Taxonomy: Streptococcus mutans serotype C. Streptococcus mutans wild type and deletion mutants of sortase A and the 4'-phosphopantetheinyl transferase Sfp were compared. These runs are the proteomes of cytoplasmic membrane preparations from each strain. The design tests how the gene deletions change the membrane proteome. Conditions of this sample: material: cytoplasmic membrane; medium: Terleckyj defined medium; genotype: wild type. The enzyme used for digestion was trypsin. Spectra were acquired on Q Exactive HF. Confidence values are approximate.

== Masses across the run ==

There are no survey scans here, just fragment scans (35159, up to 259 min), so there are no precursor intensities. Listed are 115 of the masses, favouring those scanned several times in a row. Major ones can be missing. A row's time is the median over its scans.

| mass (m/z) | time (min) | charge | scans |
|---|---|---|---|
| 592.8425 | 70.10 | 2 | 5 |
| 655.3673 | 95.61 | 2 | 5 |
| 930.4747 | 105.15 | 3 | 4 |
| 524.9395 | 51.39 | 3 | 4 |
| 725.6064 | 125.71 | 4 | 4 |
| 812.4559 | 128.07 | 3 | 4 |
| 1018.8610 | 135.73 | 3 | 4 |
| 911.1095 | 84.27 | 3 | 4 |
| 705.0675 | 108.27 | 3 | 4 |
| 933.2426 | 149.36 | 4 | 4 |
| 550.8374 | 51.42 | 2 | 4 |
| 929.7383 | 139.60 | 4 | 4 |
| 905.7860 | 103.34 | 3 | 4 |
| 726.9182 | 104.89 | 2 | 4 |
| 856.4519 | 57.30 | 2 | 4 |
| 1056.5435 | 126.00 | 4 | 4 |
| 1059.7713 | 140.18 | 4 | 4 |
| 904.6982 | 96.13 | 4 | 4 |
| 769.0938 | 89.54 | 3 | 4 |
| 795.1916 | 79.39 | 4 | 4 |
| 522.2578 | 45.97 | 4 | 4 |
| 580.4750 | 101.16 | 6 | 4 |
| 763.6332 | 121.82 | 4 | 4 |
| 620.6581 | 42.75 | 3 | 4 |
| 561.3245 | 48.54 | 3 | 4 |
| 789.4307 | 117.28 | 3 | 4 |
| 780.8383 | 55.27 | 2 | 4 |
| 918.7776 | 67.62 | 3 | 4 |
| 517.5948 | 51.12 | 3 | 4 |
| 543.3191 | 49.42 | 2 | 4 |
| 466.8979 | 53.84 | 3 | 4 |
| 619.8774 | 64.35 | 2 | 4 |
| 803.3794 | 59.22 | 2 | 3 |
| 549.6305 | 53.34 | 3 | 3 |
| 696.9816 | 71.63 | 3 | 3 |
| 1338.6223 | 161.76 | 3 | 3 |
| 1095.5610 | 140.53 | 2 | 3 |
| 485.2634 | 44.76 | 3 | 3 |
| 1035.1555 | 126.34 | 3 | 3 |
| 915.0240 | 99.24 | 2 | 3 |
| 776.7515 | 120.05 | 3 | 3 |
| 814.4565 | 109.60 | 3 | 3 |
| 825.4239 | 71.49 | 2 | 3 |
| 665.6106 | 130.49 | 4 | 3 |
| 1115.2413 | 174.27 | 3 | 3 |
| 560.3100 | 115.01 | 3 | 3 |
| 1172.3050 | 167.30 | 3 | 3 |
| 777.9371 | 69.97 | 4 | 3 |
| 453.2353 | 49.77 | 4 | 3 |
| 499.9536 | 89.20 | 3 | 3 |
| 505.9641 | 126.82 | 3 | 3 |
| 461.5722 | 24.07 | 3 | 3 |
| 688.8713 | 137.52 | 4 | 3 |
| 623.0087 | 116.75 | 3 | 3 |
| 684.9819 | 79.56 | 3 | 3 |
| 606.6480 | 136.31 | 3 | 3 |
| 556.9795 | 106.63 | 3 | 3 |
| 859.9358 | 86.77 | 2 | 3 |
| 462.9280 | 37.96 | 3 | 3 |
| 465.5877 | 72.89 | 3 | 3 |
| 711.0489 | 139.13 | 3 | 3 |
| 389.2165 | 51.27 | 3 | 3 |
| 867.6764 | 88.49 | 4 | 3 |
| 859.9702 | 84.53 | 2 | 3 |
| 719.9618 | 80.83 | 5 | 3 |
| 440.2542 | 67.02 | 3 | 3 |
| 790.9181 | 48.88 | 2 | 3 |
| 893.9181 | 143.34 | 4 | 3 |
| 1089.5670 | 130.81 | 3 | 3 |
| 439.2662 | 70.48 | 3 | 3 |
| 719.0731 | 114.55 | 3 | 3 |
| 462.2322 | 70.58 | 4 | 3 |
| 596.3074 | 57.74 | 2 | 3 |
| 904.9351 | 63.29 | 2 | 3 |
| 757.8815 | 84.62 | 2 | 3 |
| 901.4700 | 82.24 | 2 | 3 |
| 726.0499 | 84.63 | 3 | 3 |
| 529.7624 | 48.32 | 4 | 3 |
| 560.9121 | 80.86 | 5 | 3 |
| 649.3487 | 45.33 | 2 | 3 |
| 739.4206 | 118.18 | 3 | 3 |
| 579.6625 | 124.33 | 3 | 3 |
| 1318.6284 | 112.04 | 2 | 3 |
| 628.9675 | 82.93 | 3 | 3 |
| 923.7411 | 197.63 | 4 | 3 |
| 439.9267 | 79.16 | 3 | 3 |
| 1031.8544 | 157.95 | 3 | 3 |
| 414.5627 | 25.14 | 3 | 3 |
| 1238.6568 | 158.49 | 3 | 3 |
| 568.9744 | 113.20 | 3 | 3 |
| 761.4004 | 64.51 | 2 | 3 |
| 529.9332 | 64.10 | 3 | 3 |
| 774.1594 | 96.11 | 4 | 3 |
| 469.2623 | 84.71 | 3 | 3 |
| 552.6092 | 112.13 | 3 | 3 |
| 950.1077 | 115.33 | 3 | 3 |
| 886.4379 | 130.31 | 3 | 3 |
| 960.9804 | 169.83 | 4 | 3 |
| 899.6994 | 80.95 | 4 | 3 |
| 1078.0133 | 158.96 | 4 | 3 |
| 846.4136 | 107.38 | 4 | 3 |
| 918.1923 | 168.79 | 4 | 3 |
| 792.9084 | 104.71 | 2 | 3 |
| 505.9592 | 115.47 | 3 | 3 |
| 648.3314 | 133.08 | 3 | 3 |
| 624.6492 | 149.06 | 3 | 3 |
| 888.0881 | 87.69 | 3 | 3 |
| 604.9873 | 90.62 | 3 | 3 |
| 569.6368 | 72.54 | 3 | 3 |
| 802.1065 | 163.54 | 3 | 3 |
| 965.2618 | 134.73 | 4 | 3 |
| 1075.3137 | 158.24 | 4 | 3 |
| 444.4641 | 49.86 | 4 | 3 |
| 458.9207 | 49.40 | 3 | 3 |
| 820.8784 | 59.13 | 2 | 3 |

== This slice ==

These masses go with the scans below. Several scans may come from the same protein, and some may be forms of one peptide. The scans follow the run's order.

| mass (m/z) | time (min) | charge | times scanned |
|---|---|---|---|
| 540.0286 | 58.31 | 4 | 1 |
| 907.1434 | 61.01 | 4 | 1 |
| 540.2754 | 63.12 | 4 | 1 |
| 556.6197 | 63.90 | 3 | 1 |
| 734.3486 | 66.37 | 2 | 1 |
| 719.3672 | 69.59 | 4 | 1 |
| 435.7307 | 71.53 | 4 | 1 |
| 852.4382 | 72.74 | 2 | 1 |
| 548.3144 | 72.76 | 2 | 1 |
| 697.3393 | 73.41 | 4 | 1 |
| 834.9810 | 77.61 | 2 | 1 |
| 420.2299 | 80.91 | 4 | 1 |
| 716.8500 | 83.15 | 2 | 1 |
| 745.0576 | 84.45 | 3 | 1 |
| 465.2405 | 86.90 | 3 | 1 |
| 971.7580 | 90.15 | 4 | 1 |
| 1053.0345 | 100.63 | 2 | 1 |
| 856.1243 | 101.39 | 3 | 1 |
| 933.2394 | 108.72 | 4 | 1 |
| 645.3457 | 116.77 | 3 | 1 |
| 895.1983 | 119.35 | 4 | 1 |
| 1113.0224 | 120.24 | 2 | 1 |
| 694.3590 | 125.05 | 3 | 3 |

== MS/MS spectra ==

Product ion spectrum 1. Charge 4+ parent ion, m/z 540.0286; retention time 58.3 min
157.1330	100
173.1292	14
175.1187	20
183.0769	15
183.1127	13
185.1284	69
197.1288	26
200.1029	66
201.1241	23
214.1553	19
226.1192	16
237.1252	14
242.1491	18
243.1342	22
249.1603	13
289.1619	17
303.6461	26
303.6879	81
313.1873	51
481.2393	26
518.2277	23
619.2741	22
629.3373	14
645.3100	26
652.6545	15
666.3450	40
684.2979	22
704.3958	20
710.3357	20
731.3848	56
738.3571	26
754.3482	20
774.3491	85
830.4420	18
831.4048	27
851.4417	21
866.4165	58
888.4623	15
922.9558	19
Sequence: LAQLAIEELRHETGDNGYK (very likely)
Protein: NH(3)-dependent NAD(+) synthetase (nadE, Q8CWY4)
Ion assignments: [(157.1330, "a2"), (185.1284, "b2"), (313.1873, "b3"), (481.2393, "y4"), (645.3100, "y11++"), (754.3482, "y7"), (774.3491, "y13++"), (851.4417, "b8-NH3"), (866.4165, "y15++"), (922.9558, "y16++")]

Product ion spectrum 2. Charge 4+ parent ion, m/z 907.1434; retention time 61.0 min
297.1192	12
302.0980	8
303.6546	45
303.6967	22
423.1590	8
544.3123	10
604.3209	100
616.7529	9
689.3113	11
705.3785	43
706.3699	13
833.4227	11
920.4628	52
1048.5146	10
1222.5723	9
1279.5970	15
Sequence: EGQSNSYNAGGNNNFGGNNFSSQGSSQSQTPNFAR selected as M+1 (toss-up)
Protein: Single-stranded DNA-binding protein (ssb, Q8DSD8), if the peptide is right
Ion assignments: [(297.1192, "b3-H2O"), (604.3209, "y5"), (705.3785, "y6"), (833.4227, "y7"), (920.4628, "y8"), (1048.5146, "y9"), (1222.5723, "y11"), (1279.5970, "y12")]

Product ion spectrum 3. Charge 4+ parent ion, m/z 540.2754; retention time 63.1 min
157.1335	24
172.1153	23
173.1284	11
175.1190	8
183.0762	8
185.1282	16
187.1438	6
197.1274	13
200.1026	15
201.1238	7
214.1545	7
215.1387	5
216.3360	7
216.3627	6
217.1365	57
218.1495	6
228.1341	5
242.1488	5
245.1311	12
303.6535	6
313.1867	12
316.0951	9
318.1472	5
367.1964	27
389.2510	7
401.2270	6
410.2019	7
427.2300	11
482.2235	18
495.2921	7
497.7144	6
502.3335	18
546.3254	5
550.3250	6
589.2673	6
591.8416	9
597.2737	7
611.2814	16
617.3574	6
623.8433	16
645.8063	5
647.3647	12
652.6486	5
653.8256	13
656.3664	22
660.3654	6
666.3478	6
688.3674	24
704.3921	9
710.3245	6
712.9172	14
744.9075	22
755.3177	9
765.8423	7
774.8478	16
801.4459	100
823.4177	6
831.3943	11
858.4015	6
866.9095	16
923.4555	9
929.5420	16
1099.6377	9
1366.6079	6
Compared with scan 1, the neutral mass is about 0.99 Da heavier. The peaks in common include scan 1's b2 and b3. Shifted by that mass, divided by the ion's charge: that scan's y4 to 482.2235, y7 to 755.3177, y11++ to 645.8063, y13++ to 774.8478, y15++ to 866.9095.
Sequence: LAQLAIEELRHETGDN[+0.9840]GYK (near certain)
Protein: NH(3)-dependent NAD(+) synthetase (nadE, Q8CWY4)
Ion assignments: [(157.1335, "a2"), (185.1282, "b2"), (313.1867, "b3"), (367.1964, "y3"), (482.2235, "y4"), (589.2673, "y10++"), (645.8063, "y11++"), (710.3245, "y12++"), (755.3177, "y7"), (765.8423, "y13-H2O++"), (774.8478, "y13++"), (831.3943, "y14++"), (858.4015, "y15-NH3++"), (866.9095, "y15++"), (923.4555, "y16++")]

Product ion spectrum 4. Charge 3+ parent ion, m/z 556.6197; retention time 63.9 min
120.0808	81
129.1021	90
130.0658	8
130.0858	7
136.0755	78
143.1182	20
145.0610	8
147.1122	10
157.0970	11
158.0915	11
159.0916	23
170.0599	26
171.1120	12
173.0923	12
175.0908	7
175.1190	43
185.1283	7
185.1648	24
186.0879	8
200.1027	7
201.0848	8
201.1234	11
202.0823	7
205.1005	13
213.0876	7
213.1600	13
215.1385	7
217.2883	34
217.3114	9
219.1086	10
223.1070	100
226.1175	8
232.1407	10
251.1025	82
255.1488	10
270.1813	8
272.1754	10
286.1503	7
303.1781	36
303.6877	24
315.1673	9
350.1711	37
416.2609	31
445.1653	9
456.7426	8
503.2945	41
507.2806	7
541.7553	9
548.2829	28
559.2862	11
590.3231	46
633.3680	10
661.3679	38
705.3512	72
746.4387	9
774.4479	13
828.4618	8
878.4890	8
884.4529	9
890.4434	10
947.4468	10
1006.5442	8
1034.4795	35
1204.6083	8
Sequence: SYVLGISGGQDSSLAGR selected as M+1 (near certain)
Protein: NH(3)-dependent NAD(+) synthetase (nadE, Q8CWY4)
Ion assignments: [(136.0755, "imm(Y)"), (143.1182, "internal-LG-CO"), (145.0610, "internal-SG"), (158.0915, "y1-NH3"), (171.1120, "internal-LG"), (175.1190, "y1"), (185.1283, "internal-LA"), (185.1648, "internal-VL-CO"), (186.0879, "internal-GQ"), (201.1234, "internal-IS"), (202.0823, "internal-SGG"), (213.1600, "internal-VL"), (223.1070, "a2"), (232.1407, "y2"), (251.1025, "b2"), (270.1813, "internal-VLG"), (286.1503, "y3-NH3"), (303.1781, "y3"), (315.1673, "internal-GISG"), (350.1711, "b3"), (416.2609, "y4"), (503.2945, "y5"), (590.3231, "y6"), (633.3680, "b6"), (705.3512, "y7"), (890.4434, "y9"), (947.4468, "y10"), (1034.4795, "y11"), (1204.6083, "y13")]

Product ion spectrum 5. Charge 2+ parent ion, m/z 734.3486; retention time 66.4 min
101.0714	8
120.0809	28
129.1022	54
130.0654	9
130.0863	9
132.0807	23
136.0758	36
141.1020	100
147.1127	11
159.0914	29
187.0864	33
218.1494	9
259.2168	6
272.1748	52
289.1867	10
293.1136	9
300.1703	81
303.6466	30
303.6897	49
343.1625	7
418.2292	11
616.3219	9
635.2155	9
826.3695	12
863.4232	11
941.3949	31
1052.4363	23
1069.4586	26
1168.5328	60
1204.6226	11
Sequence: LWVQDMNYEAAK (near certain)
Protein: Oxidoreductase, aldo/keto reductase family (SMU_679, Q8DV37)
Ion assignments: [(101.0714, "imm(Q)"), (129.1022, "y1-H2O"), (130.0863, "y1-NH3"), (136.0758, "imm(Y)"), (147.1127, "y1"), (159.0914, "imm(W)"), (218.1494, "y2"), (272.1748, "a2"), (289.1867, "y3"), (293.1136, "internal-YE"), (300.1703, "b2"), (343.1625, "internal-VQD"), (418.2292, "y4"), (826.3695, "y7"), (941.3949, "y8"), (1052.4363, "y9-NH3"), (1069.4586, "y9"), (1168.5328, "y10")]

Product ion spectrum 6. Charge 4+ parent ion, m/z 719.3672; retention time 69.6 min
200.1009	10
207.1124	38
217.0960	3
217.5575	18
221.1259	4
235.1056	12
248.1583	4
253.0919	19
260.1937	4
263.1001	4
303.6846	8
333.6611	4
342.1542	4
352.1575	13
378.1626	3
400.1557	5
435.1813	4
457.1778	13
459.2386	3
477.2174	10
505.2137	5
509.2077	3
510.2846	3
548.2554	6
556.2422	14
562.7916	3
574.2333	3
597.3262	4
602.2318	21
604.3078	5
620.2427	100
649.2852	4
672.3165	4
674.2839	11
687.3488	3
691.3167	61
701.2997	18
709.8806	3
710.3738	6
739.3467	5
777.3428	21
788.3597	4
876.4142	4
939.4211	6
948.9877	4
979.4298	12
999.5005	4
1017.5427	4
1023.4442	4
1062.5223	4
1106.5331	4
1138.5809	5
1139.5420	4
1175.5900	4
Sequence: no confident match

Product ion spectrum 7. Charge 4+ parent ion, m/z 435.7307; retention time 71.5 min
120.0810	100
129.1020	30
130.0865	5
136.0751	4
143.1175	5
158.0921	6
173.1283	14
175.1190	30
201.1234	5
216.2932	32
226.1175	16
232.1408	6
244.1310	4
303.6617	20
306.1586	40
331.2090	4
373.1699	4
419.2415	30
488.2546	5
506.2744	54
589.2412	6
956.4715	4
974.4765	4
Sequence: DKETDKVLGTFSLMR (near certain)
Protein: GNAT family N-acetyltransferase (IGS65_003880, A0AAX1K5E1)
Ion assignments: [(120.0810, "imm(F)"), (158.0921, "y1-NH3"), (173.1283, "internal-SL-CO"), (175.1190, "y1"), (201.1234, "internal-SL"), (226.1175, "b2-H2O"), (244.1310, "b2"), (306.1586, "y2"), (373.1699, "b3"), (419.2415, "y3"), (506.2744, "y4"), (589.2412, "b5")]

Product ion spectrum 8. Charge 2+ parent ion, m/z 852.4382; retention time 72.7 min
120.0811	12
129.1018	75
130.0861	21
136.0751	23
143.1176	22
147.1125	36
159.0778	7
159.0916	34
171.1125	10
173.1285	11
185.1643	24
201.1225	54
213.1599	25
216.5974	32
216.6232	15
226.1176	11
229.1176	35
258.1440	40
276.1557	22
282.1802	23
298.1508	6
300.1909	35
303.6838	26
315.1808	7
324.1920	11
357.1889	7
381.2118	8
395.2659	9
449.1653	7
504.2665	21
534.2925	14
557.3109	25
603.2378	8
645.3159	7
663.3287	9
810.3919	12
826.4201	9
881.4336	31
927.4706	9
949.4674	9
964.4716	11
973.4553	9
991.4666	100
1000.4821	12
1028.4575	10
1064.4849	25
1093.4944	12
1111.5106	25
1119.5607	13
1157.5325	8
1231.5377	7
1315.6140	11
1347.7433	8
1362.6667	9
Sequence: EVLGWKPQFDDIEK (near certain)
Protein: UDP-glucose 4-epimerase (galE, P96995)
Ion assignments: [(120.0811, "imm(F)"), (129.1018, "y1-H2O"), (130.0861, "y1-NH3"), (143.1176, "internal-LG-CO"), (147.1125, "y1"), (159.0916, "imm(W)"), (171.1125, "internal-LG"), (185.1643, "internal-VL-CO"), (201.1225, "a2"), (213.1599, "internal-VL"), (226.1176, "internal-PQ"), (229.1176, "b2"), (258.1440, "y2-H2O"), (276.1557, "y2"), (315.1808, "internal-WK"), (324.1920, "b3-H2O"), (357.1889, "internal-LGW"), (381.2118, "b4-H2O"), (504.2665, "y4"), (534.2925, "b9-H2O++"), (603.2378, "internal-PQFDD"), (973.4553, "y8-H2O"), (991.4666, "y8"), (1119.5607, "y9"), (1315.6140, "b11"), (1362.6667, "y11")]

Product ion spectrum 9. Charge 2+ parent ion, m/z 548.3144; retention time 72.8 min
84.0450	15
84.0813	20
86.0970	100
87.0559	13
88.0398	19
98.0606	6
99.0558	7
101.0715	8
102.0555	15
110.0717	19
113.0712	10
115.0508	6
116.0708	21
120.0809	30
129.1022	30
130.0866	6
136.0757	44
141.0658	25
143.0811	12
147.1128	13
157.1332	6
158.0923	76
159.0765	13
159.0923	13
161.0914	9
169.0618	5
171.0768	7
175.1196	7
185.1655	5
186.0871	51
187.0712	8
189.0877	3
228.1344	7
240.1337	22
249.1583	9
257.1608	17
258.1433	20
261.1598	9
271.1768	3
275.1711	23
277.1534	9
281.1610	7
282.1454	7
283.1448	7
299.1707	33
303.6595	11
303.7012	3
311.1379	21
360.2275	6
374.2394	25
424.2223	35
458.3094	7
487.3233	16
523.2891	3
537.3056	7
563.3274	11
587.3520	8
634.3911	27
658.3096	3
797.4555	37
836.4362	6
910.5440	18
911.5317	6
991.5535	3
Sequence: NALYFLVQK (near certain)
Protein: Glycosyltransferase family 2 protein (IGS65_001475, A0AAX1K335)
Ion assignments: [(84.0450, "imm(Q-NH3)"), (84.0813, "imm(K-NH3)"), (86.0970, "imm(L/I)"), (87.0559, "a1"), (101.0715, "imm(Q)"), (120.0809, "imm(F)"), (129.1022, "y1-H2O"), (130.0866, "y1-NH3"), (136.0757, "imm(Y)"), (147.1128, "y1"), (158.0923, "a2"), (169.0618, "b2-NH3"), (186.0871, "b2"), (228.1344, "internal-VQ"), (249.1583, "internal-LY-CO"), (257.1608, "y2-H2O"), (258.1433, "y2-NH3"), (261.1598, "internal-FL"), (271.1768, "a3"), (275.1711, "y2"), (277.1534, "internal-LY"), (281.1610, "b3-H2O"), (282.1454, "b3-NH3"), (283.1448, "internal-YF-CO"), (299.1707, "b3"), (311.1379, "internal-YF"), (360.2275, "internal-FLV"), (374.2394, "y3"), (424.2223, "internal-LYF"), (487.3233, "y4"), (523.2891, "internal-YFLV"), (537.3056, "internal-LYFL"), (634.3911, "y5"), (797.4555, "y6"), (910.5440, "y7")]

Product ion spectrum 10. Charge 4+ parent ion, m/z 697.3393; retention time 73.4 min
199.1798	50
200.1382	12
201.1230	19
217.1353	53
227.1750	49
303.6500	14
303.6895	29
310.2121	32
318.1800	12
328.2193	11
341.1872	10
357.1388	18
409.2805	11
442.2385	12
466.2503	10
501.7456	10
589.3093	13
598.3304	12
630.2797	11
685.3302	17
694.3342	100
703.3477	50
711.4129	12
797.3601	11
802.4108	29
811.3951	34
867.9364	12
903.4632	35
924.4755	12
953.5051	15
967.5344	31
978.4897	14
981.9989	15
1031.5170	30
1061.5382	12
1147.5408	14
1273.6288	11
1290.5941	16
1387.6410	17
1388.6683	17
Sequence: not identified

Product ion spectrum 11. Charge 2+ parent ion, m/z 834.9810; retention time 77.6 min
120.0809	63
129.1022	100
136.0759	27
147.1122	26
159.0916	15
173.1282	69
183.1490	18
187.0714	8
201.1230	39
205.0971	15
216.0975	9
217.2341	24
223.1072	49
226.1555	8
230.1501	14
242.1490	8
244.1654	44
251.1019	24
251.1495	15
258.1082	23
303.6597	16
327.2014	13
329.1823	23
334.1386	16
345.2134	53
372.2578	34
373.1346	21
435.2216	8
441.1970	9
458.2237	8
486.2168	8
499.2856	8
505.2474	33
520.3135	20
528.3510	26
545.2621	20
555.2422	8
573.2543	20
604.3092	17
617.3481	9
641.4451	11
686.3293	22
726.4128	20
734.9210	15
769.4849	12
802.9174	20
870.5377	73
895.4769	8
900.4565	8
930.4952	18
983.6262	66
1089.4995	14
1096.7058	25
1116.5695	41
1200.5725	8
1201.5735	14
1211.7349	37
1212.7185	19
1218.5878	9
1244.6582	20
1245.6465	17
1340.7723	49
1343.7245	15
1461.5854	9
Sequence: SLQEDIITQLGVKPK (near certain)
Protein: NH(3)-dependent NAD(+) synthetase (nadE, Q8CWY4)
Ion assignments: [(129.1022, "y1-H2O"), (147.1122, "y1"), (173.1282, "a2"), (201.1230, "b2"), (226.1555, "y2-H2O"), (242.1490, "internal-LQ"), (244.1654, "y2"), (258.1082, "internal-QE"), (329.1823, "b3"), (372.2578, "y3"), (373.1346, "internal-QED"), (441.1970, "b4-NH3"), (458.2237, "b4"), (486.2168, "internal-LQED"), (528.3510, "y5"), (555.2422, "b5-H2O"), (573.2543, "b5"), (641.4451, "y6"), (686.3293, "b6"), (726.4128, "y13-NH3++"), (734.9210, "y13++"), (769.4849, "y7"), (870.5377, "y8"), (900.4565, "b8"), (983.6262, "y9"), (1096.7058, "y10"), (1211.7349, "y11"), (1340.7723, "y12")]

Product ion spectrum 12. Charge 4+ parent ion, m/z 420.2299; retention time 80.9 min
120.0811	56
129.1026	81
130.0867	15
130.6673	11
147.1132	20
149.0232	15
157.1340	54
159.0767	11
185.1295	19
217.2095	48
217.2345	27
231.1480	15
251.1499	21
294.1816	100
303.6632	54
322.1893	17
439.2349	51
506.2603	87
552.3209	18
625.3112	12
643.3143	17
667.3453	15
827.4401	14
Sequence: KYFLDALALHPDFK (near certain)
Protein: Uncharacterized protein (Q53UB2)
Ion assignments: [(120.0811, "imm(F)"), (129.1026, "y1-H2O"), (130.0867, "y1-NH3"), (147.1132, "y1"), (157.1340, "internal-AL-CO"), (185.1295, "internal-AL"), (251.1499, "internal-LH"), (294.1816, "y2"), (322.1893, "internal-ALH"), (439.2349, "b3"), (506.2603, "y4"), (552.3209, "b4"), (625.3112, "y5-H2O"), (643.3143, "y5"), (667.3453, "b5"), (827.4401, "y7")]

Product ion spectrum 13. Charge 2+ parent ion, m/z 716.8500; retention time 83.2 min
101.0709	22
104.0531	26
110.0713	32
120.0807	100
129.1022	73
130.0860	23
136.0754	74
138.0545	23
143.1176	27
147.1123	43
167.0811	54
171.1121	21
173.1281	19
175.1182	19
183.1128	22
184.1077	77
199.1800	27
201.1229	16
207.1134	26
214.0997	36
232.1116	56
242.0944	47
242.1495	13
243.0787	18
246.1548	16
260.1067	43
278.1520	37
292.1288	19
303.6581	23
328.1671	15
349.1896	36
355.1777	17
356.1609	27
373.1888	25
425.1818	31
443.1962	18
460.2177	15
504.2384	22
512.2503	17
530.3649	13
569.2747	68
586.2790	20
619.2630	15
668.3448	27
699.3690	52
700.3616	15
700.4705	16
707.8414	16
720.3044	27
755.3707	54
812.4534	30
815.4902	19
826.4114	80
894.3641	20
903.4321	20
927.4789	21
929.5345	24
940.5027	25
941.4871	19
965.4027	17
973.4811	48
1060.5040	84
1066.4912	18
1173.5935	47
Sequence: QM[+15.9949]LAFASVGYAMK (very likely); else QLM[+15.9949]AFASVGYAMK (long shot)
These differ by one swap of neighbours.
Protein: Cof-type HAD-IIB family hydrolase (IGS65_005840, A0AAX1K0D3)
Ion assignments for the first candidate: [(101.0709, "a1"), (104.0531, "imm(M)"), (120.0807, "imm(F)"), (129.1022, "y1-H2O"), (130.0860, "y1-NH3"), (136.0754, "imm(Y)"), (147.1123, "y1"), (278.1520, "y2"), (292.1288, "internal-GYA"), (349.1896, "y3"), (443.1962, "b4-NH3"), (460.2177, "b4"), (512.2503, "y4"), (569.2747, "y5"), (668.3448, "y6"), (707.8414, "parent-H2O++"), (755.3707, "y7"), (826.4114, "y8"), (903.4321, "b9-H2O"), (973.4811, "y9"), (1066.4912, "b10-H2O")]

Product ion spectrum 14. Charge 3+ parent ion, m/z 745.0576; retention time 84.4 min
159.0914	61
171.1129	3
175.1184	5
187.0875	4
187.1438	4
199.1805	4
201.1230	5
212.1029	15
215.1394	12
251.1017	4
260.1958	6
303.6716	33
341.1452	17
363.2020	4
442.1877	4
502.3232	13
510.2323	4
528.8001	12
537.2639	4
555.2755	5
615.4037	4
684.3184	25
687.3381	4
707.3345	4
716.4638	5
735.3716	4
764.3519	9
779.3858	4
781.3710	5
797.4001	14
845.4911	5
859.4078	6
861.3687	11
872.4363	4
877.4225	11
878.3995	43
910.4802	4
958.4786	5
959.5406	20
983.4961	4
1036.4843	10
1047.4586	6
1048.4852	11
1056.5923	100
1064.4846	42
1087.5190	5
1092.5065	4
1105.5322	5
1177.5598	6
Sequence: KAYNETGNWLPNETLEIIK (near certain)
Protein: Isocitrate dehydrogenase [NADP] (icd, Q59940)
Ion assignments: [(159.0914, "imm(W)"), (187.1438, "y3++"), (212.1029, "internal-PN"), (215.1394, "internal-TL"), (260.1958, "y2"), (341.1452, "internal-PNE"), (363.2020, "b3"), (502.3232, "y4"), (528.8001, "y9++"), (555.2755, "internal-PNETL"), (615.4037, "y5"), (684.3184, "internal-PNETLE"), (707.3345, "b6"), (764.3519, "b7"), (845.4911, "y7"), (861.3687, "b8-NH3"), (878.3995, "b8"), (959.5406, "y8"), (1036.4843, "a9"), (1047.4586, "b9-NH3"), (1056.5923, "y9"), (1064.4846, "b9"), (1177.5598, "b10")]

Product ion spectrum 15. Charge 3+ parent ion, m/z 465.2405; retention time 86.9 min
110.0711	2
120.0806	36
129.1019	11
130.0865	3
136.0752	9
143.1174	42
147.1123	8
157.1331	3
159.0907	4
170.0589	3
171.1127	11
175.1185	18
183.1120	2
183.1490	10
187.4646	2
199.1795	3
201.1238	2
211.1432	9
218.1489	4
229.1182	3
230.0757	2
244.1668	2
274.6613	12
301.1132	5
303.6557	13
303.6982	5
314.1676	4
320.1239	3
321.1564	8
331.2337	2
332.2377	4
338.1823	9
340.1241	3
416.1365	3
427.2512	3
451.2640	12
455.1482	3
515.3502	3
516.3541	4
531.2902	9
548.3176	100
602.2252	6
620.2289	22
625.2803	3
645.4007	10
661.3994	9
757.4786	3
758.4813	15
Sequence: FGDGGADILPLYR (near certain)
Protein: NH(3)-dependent NAD(+) synthetase (nadE, Q8CWY4)
Ion assignments: [(120.0806, "imm(F)"), (136.0752, "imm(Y)"), (175.1185, "y1"), (183.1490, "internal-LP-CO"), (201.1238, "internal-DI-CO"), (211.1432, "internal-LP"), (229.1182, "internal-DI"), (230.0757, "internal-GDG"), (274.6613, "y4++"), (301.1132, "internal-DGGA"), (320.1239, "b3"), (321.1564, "y2-NH3"), (338.1823, "y2"), (451.2640, "y3"), (531.2902, "y4-NH3"), (548.3176, "y4"), (602.2252, "b7-H2O"), (620.2289, "b7"), (661.3994, "y5")]

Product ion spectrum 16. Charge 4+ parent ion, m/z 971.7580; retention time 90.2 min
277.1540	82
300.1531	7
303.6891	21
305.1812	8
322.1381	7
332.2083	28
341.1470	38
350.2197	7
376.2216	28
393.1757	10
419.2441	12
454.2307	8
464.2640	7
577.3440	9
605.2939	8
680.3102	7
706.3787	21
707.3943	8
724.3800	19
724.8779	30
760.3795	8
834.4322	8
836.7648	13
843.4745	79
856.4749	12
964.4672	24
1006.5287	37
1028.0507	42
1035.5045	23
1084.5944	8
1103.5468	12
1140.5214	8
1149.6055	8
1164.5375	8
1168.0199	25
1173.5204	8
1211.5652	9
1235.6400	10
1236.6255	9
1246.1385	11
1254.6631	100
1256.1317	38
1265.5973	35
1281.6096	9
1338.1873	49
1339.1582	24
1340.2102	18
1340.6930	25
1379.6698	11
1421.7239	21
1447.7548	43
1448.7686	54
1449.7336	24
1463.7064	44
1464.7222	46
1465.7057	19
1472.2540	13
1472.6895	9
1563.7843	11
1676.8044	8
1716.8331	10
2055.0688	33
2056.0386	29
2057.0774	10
Sequence: YIVFSSTAATYGIPDEIPIKETTPQRPINPYGESK selected as M+1 (very likely)
Protein: UDP-glucose 4-epimerase (galE, P96995)
Ion assignments: [(277.1540, "b2"), (376.2216, "b3"), (454.2307, "y8++"), (1028.0507, "y18++"), (1084.5944, "y19++"), (1246.1385, "y22-H2O++"), (1340.2102, "y24++"), (1421.7239, "y25++"), (1472.2540, "y26++"), (1716.8331, "y15"), (2055.0688, "y18")]

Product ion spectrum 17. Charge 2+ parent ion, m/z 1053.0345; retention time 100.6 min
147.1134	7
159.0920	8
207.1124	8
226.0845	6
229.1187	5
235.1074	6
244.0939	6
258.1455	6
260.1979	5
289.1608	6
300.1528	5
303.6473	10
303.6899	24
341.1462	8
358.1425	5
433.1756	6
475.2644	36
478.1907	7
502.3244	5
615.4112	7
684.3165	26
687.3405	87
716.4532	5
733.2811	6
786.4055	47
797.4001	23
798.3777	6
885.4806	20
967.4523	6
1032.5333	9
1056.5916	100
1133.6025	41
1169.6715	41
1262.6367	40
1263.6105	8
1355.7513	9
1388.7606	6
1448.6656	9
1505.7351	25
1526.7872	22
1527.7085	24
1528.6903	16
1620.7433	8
Against scan 14, this peptide measures about 128.10 Da lighter. Recurring here: scan 14's y2, y4, y5 and y9. Shifted by that mass: that scan's b3 to 235.1074 (b2 here).
Sequence: AYNETGNWLPNETLEIIK (near certain)
Protein: Isocitrate dehydrogenase [NADP] (icd, Q59940)
Ion assignments: [(147.1134, "y1"), (159.0920, "imm(W)"), (207.1124, "a2"), (235.1074, "b2"), (260.1979, "y2"), (341.1462, "internal-PNE"), (478.1907, "b4"), (502.3244, "y4"), (615.4112, "y5"), (684.3165, "internal-PNETLE"), (716.4532, "y6"), (733.2811, "b7-NH3"), (1056.5916, "y9"), (1169.6715, "y10"), (1355.7513, "y11")]

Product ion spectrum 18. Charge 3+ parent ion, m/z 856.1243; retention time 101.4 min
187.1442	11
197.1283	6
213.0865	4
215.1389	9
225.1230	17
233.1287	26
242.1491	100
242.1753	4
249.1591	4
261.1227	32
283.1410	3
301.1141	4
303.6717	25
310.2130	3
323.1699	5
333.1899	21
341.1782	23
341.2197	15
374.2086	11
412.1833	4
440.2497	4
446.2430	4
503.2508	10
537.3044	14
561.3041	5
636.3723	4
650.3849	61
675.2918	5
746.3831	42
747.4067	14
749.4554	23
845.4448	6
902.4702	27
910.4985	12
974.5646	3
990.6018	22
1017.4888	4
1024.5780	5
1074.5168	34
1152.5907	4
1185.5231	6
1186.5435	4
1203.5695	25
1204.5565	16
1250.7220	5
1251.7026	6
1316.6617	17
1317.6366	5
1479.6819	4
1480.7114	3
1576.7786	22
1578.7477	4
Sequence: LQVPDKPVIPYIEGDGVGQDIWK (near certain)
Protein: Isocitrate dehydrogenase [NADP] (icd, Q59940)
Ion assignments: [(197.1283, "internal-VP"), (213.0865, "internal-PD"), (225.1230, "b2-NH3"), (233.1287, "internal-PY-CO"), (242.1491, "b2"), (261.1227, "internal-PY"), (301.1141, "internal-GQD"), (310.2130, "internal-PVI"), (333.1899, "y2"), (341.2197, "b3"), (374.2086, "internal-IPY"), (440.2497, "internal-VPDK"), (503.2508, "internal-PYIE"), (537.3044, "internal-PDKPV"), (561.3041, "y4"), (650.3849, "internal-PDKPVI"), (746.3831, "y6"), (845.4448, "y7"), (902.4702, "y8"), (990.6018, "b9"), (1017.4888, "y9"), (1074.5168, "y10"), (1186.5435, "y11-NH3"), (1203.5695, "y11"), (1250.7220, "b11"), (1316.6617, "y12"), (1479.6819, "y13"), (1576.7786, "y14")]

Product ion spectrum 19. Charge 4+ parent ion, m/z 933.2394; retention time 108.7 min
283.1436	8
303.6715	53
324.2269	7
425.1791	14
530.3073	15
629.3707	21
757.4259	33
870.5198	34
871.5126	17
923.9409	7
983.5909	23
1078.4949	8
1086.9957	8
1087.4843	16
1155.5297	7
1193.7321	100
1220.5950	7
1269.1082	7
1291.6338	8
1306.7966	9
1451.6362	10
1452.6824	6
Sequence: YFNVAGAKPDGSIGEDHSPETHLLPIILQVAQGVR selected as M+1 (very likely)
Protein: UDP-glucose 4-epimerase (galE, P96995)
Ion assignments: [(283.1436, "a2"), (324.2269, "internal-LLP"), (425.1791, "b3"), (530.3073, "y5"), (629.3707, "y6"), (757.4259, "y7"), (870.5198, "y8"), (983.5909, "y9"), (1078.4949, "b21-NH3++"), (1086.9957, "b21++"), (1155.5297, "b22++"), (1193.7321, "y11"), (1306.7966, "y12")]

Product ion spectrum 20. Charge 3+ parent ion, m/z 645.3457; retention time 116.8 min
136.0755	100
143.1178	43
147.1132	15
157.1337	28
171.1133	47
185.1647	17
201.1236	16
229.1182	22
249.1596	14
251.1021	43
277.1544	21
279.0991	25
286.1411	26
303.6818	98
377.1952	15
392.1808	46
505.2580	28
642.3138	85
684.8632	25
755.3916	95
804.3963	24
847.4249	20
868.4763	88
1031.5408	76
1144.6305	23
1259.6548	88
Sequence: LGLDYLDLYLLHQAMR (near certain)
Protein: Oxidoreductase, aldo/keto reductase family (SMU_679, Q8DV37)
Ion assignments: [(136.0755, "imm(Y)"), (143.1178, "a2"), (171.1133, "b2"), (201.1236, "internal-LD-CO"), (229.1182, "internal-LD"), (249.1596, "internal-YL-CO"), (251.1021, "internal-DY-CO"), (277.1544, "internal-YL"), (279.0991, "internal-DY"), (286.1411, "internal-GLD"), (377.1952, "y3"), (392.1808, "internal-LDY"), (505.2580, "y4"), (642.3138, "y5"), (755.3916, "y6"), (868.4763, "y7"), (1031.5408, "y8"), (1144.6305, "y9"), (1259.6548, "y10")]

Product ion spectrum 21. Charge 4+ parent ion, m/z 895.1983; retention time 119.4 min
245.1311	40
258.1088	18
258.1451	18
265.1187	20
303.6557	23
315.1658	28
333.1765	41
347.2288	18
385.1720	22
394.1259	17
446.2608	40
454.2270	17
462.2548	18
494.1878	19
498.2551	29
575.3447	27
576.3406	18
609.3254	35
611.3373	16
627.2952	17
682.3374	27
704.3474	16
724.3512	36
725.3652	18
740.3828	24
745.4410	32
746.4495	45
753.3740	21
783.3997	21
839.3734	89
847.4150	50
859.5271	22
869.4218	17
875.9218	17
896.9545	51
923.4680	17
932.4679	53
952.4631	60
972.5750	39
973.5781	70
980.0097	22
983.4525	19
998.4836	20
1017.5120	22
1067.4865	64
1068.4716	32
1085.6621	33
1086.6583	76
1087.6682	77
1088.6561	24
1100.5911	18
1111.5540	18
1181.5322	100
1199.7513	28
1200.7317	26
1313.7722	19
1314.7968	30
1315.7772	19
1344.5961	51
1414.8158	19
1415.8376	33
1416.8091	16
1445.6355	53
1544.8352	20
Sequence: IPTADLEENKPGIADEVALGVTYNDIDDYLEGK (very likely)
Protein: NH(3)-dependent NAD(+) synthetase (nadE, Q8CWY4)
Ion assignments: [(258.1451, "internal-GVT"), (265.1187, "internal-TY"), (315.1658, "y3-H2O"), (333.1765, "y3"), (385.1720, "internal-PTAD"), (394.1259, "internal-DDY"), (446.2608, "y4"), (454.2270, "internal-PGIAD"), (494.1878, "internal-TYND"), (498.2551, "b5"), (609.3254, "y5"), (611.3373, "b6"), (627.2952, "internal-PTADLE"), (724.3512, "y6"), (740.3828, "b7"), (839.3734, "y7"), (847.4150, "b16++"), (869.4218, "b8"), (896.9545, "b17++"), (923.4680, "b18-H2O++"), (932.4679, "b18++"), (952.4631, "y8"), (980.0097, "b19-H2O++"), (983.4525, "b9"), (998.4836, "y18-H2O++"), (1017.5120, "b20++"), (1067.4865, "y9"), (1111.5540, "b10"), (1181.5322, "y10"), (1344.5961, "y11"), (1445.6355, "y12")]

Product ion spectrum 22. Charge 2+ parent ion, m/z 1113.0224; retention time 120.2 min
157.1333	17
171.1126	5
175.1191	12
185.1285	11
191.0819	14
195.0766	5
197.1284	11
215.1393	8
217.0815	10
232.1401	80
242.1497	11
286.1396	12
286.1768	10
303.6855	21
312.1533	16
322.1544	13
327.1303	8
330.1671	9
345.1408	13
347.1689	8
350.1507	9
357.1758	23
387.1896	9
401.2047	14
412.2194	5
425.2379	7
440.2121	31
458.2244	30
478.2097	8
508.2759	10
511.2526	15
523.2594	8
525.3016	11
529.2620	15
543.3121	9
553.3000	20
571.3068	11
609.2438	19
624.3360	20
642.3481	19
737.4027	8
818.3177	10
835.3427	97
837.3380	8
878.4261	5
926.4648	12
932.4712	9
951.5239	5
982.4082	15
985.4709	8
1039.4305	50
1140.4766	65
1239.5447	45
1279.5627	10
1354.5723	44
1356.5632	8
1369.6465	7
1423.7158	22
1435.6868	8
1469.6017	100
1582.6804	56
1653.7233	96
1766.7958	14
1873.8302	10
Sequence: unknown

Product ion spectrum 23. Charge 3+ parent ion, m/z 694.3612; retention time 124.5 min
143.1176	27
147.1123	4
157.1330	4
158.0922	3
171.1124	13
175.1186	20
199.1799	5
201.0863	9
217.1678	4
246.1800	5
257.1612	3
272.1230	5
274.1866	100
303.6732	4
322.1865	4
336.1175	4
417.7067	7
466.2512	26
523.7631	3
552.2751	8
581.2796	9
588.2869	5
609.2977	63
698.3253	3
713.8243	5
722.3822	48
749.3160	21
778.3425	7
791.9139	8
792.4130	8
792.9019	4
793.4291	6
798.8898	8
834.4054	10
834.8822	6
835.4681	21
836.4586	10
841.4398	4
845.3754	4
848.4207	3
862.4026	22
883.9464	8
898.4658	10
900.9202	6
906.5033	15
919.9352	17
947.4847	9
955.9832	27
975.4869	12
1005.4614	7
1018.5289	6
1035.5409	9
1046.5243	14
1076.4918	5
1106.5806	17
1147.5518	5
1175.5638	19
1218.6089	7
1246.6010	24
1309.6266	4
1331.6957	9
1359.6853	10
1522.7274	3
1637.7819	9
Sequence: unidentified

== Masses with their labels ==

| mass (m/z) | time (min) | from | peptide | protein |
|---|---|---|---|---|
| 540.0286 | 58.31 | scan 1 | LAQLAIEELRHETGDNGYK | nadE |
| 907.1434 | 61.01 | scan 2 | EGQSNSYNAGGNNNFGGNNFSSQGSSQSQTPNFAR selected as M+1 (only a guess) | ssb, if the peptide is right |
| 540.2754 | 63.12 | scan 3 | LAQLAIEELRHETGDN[+0.9840]GYK | nadE |
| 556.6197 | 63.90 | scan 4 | SYVLGISGGQDSSLAGR selected as M+1 | nadE |
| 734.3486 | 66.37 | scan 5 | LWVQDMNYEAAK | Oxidoreductase, aldo/keto reductase family (Q8DV37) |
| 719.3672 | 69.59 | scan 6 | no label | - |
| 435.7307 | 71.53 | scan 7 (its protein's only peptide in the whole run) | DKETDKVLGTFSLMR | GNAT family N-acetyltransferase (A0AAX1K5E1) (rests on one peptide) |
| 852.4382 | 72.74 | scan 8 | EVLGWKPQFDDIEK | galE |
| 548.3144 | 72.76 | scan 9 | NALYFLVQK | Glycosyltransferase family 2 protein (A0AAX1K335) |
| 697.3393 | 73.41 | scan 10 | no label | - |
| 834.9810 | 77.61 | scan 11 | SLQEDIITQLGVKPK | nadE |
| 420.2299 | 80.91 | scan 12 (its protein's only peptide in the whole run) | KYFLDALALHPDFK | Uncharacterized protein (Q53UB2) (rests on one peptide) |
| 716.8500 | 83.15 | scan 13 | QM[+15.9949]LAFASVGYAMK | Cof-type HAD-IIB family hydrolase (A0AAX1K0D3) |
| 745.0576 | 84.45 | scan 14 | KAYNETGNWLPNETLEIIK | icd |
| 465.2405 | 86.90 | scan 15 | FGDGGADILPLYR | nadE |
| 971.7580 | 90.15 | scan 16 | YIVFSSTAATYGIPDEIPIKETTPQRPINPYGESK selected as M+1 | galE |
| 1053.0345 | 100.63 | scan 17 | AYNETGNWLPNETLEIIK | icd |
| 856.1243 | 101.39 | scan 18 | LQVPDKPVIPYIEGDGVGQDIWK | icd |
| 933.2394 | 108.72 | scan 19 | YFNVAGAKPDGSIGEDHSPETHLLPIILQVAQGVR selected as M+1 | galE |
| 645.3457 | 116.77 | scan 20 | LGLDYLDLYLLHQAMR | Oxidoreductase, aldo/keto reductase family (Q8DV37) |
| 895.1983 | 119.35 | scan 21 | IPTADLEENKPGIADEVALGVTYNDIDDYLEGK | nadE |
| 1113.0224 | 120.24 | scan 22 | no label | - |
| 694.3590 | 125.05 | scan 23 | no label | - |

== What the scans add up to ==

- Scans 1, 3, 4, 11, 15 and 21: 5 peptides of NH(3)-dependent NAD(+) synthetase (nadE, Q8CWY4). These scans cover residues 2-16, 42-77, 174-186 and 209-241 of its 274 residues.
- Scans 5 and 20: 2 peptides of Oxidoreductase, aldo/keto reductase family (SMU_679, Q8DV37). These scans cover residues 79-90 and 100-115 of its 288 residues.
- Scans 8, 16 and 19: 3 peptides of UDP-glucose 4-epimerase (galE, P96995). These scans cover residues 113-147, 170-204 and 300-313 of its 333 residues.
- Scans 14, 17 and 18: 3 peptides of Isocitrate dehydrogenase [NADP] (icd, Q59940). These scans cover residues 12-34 and 64-82 of its 393 residues.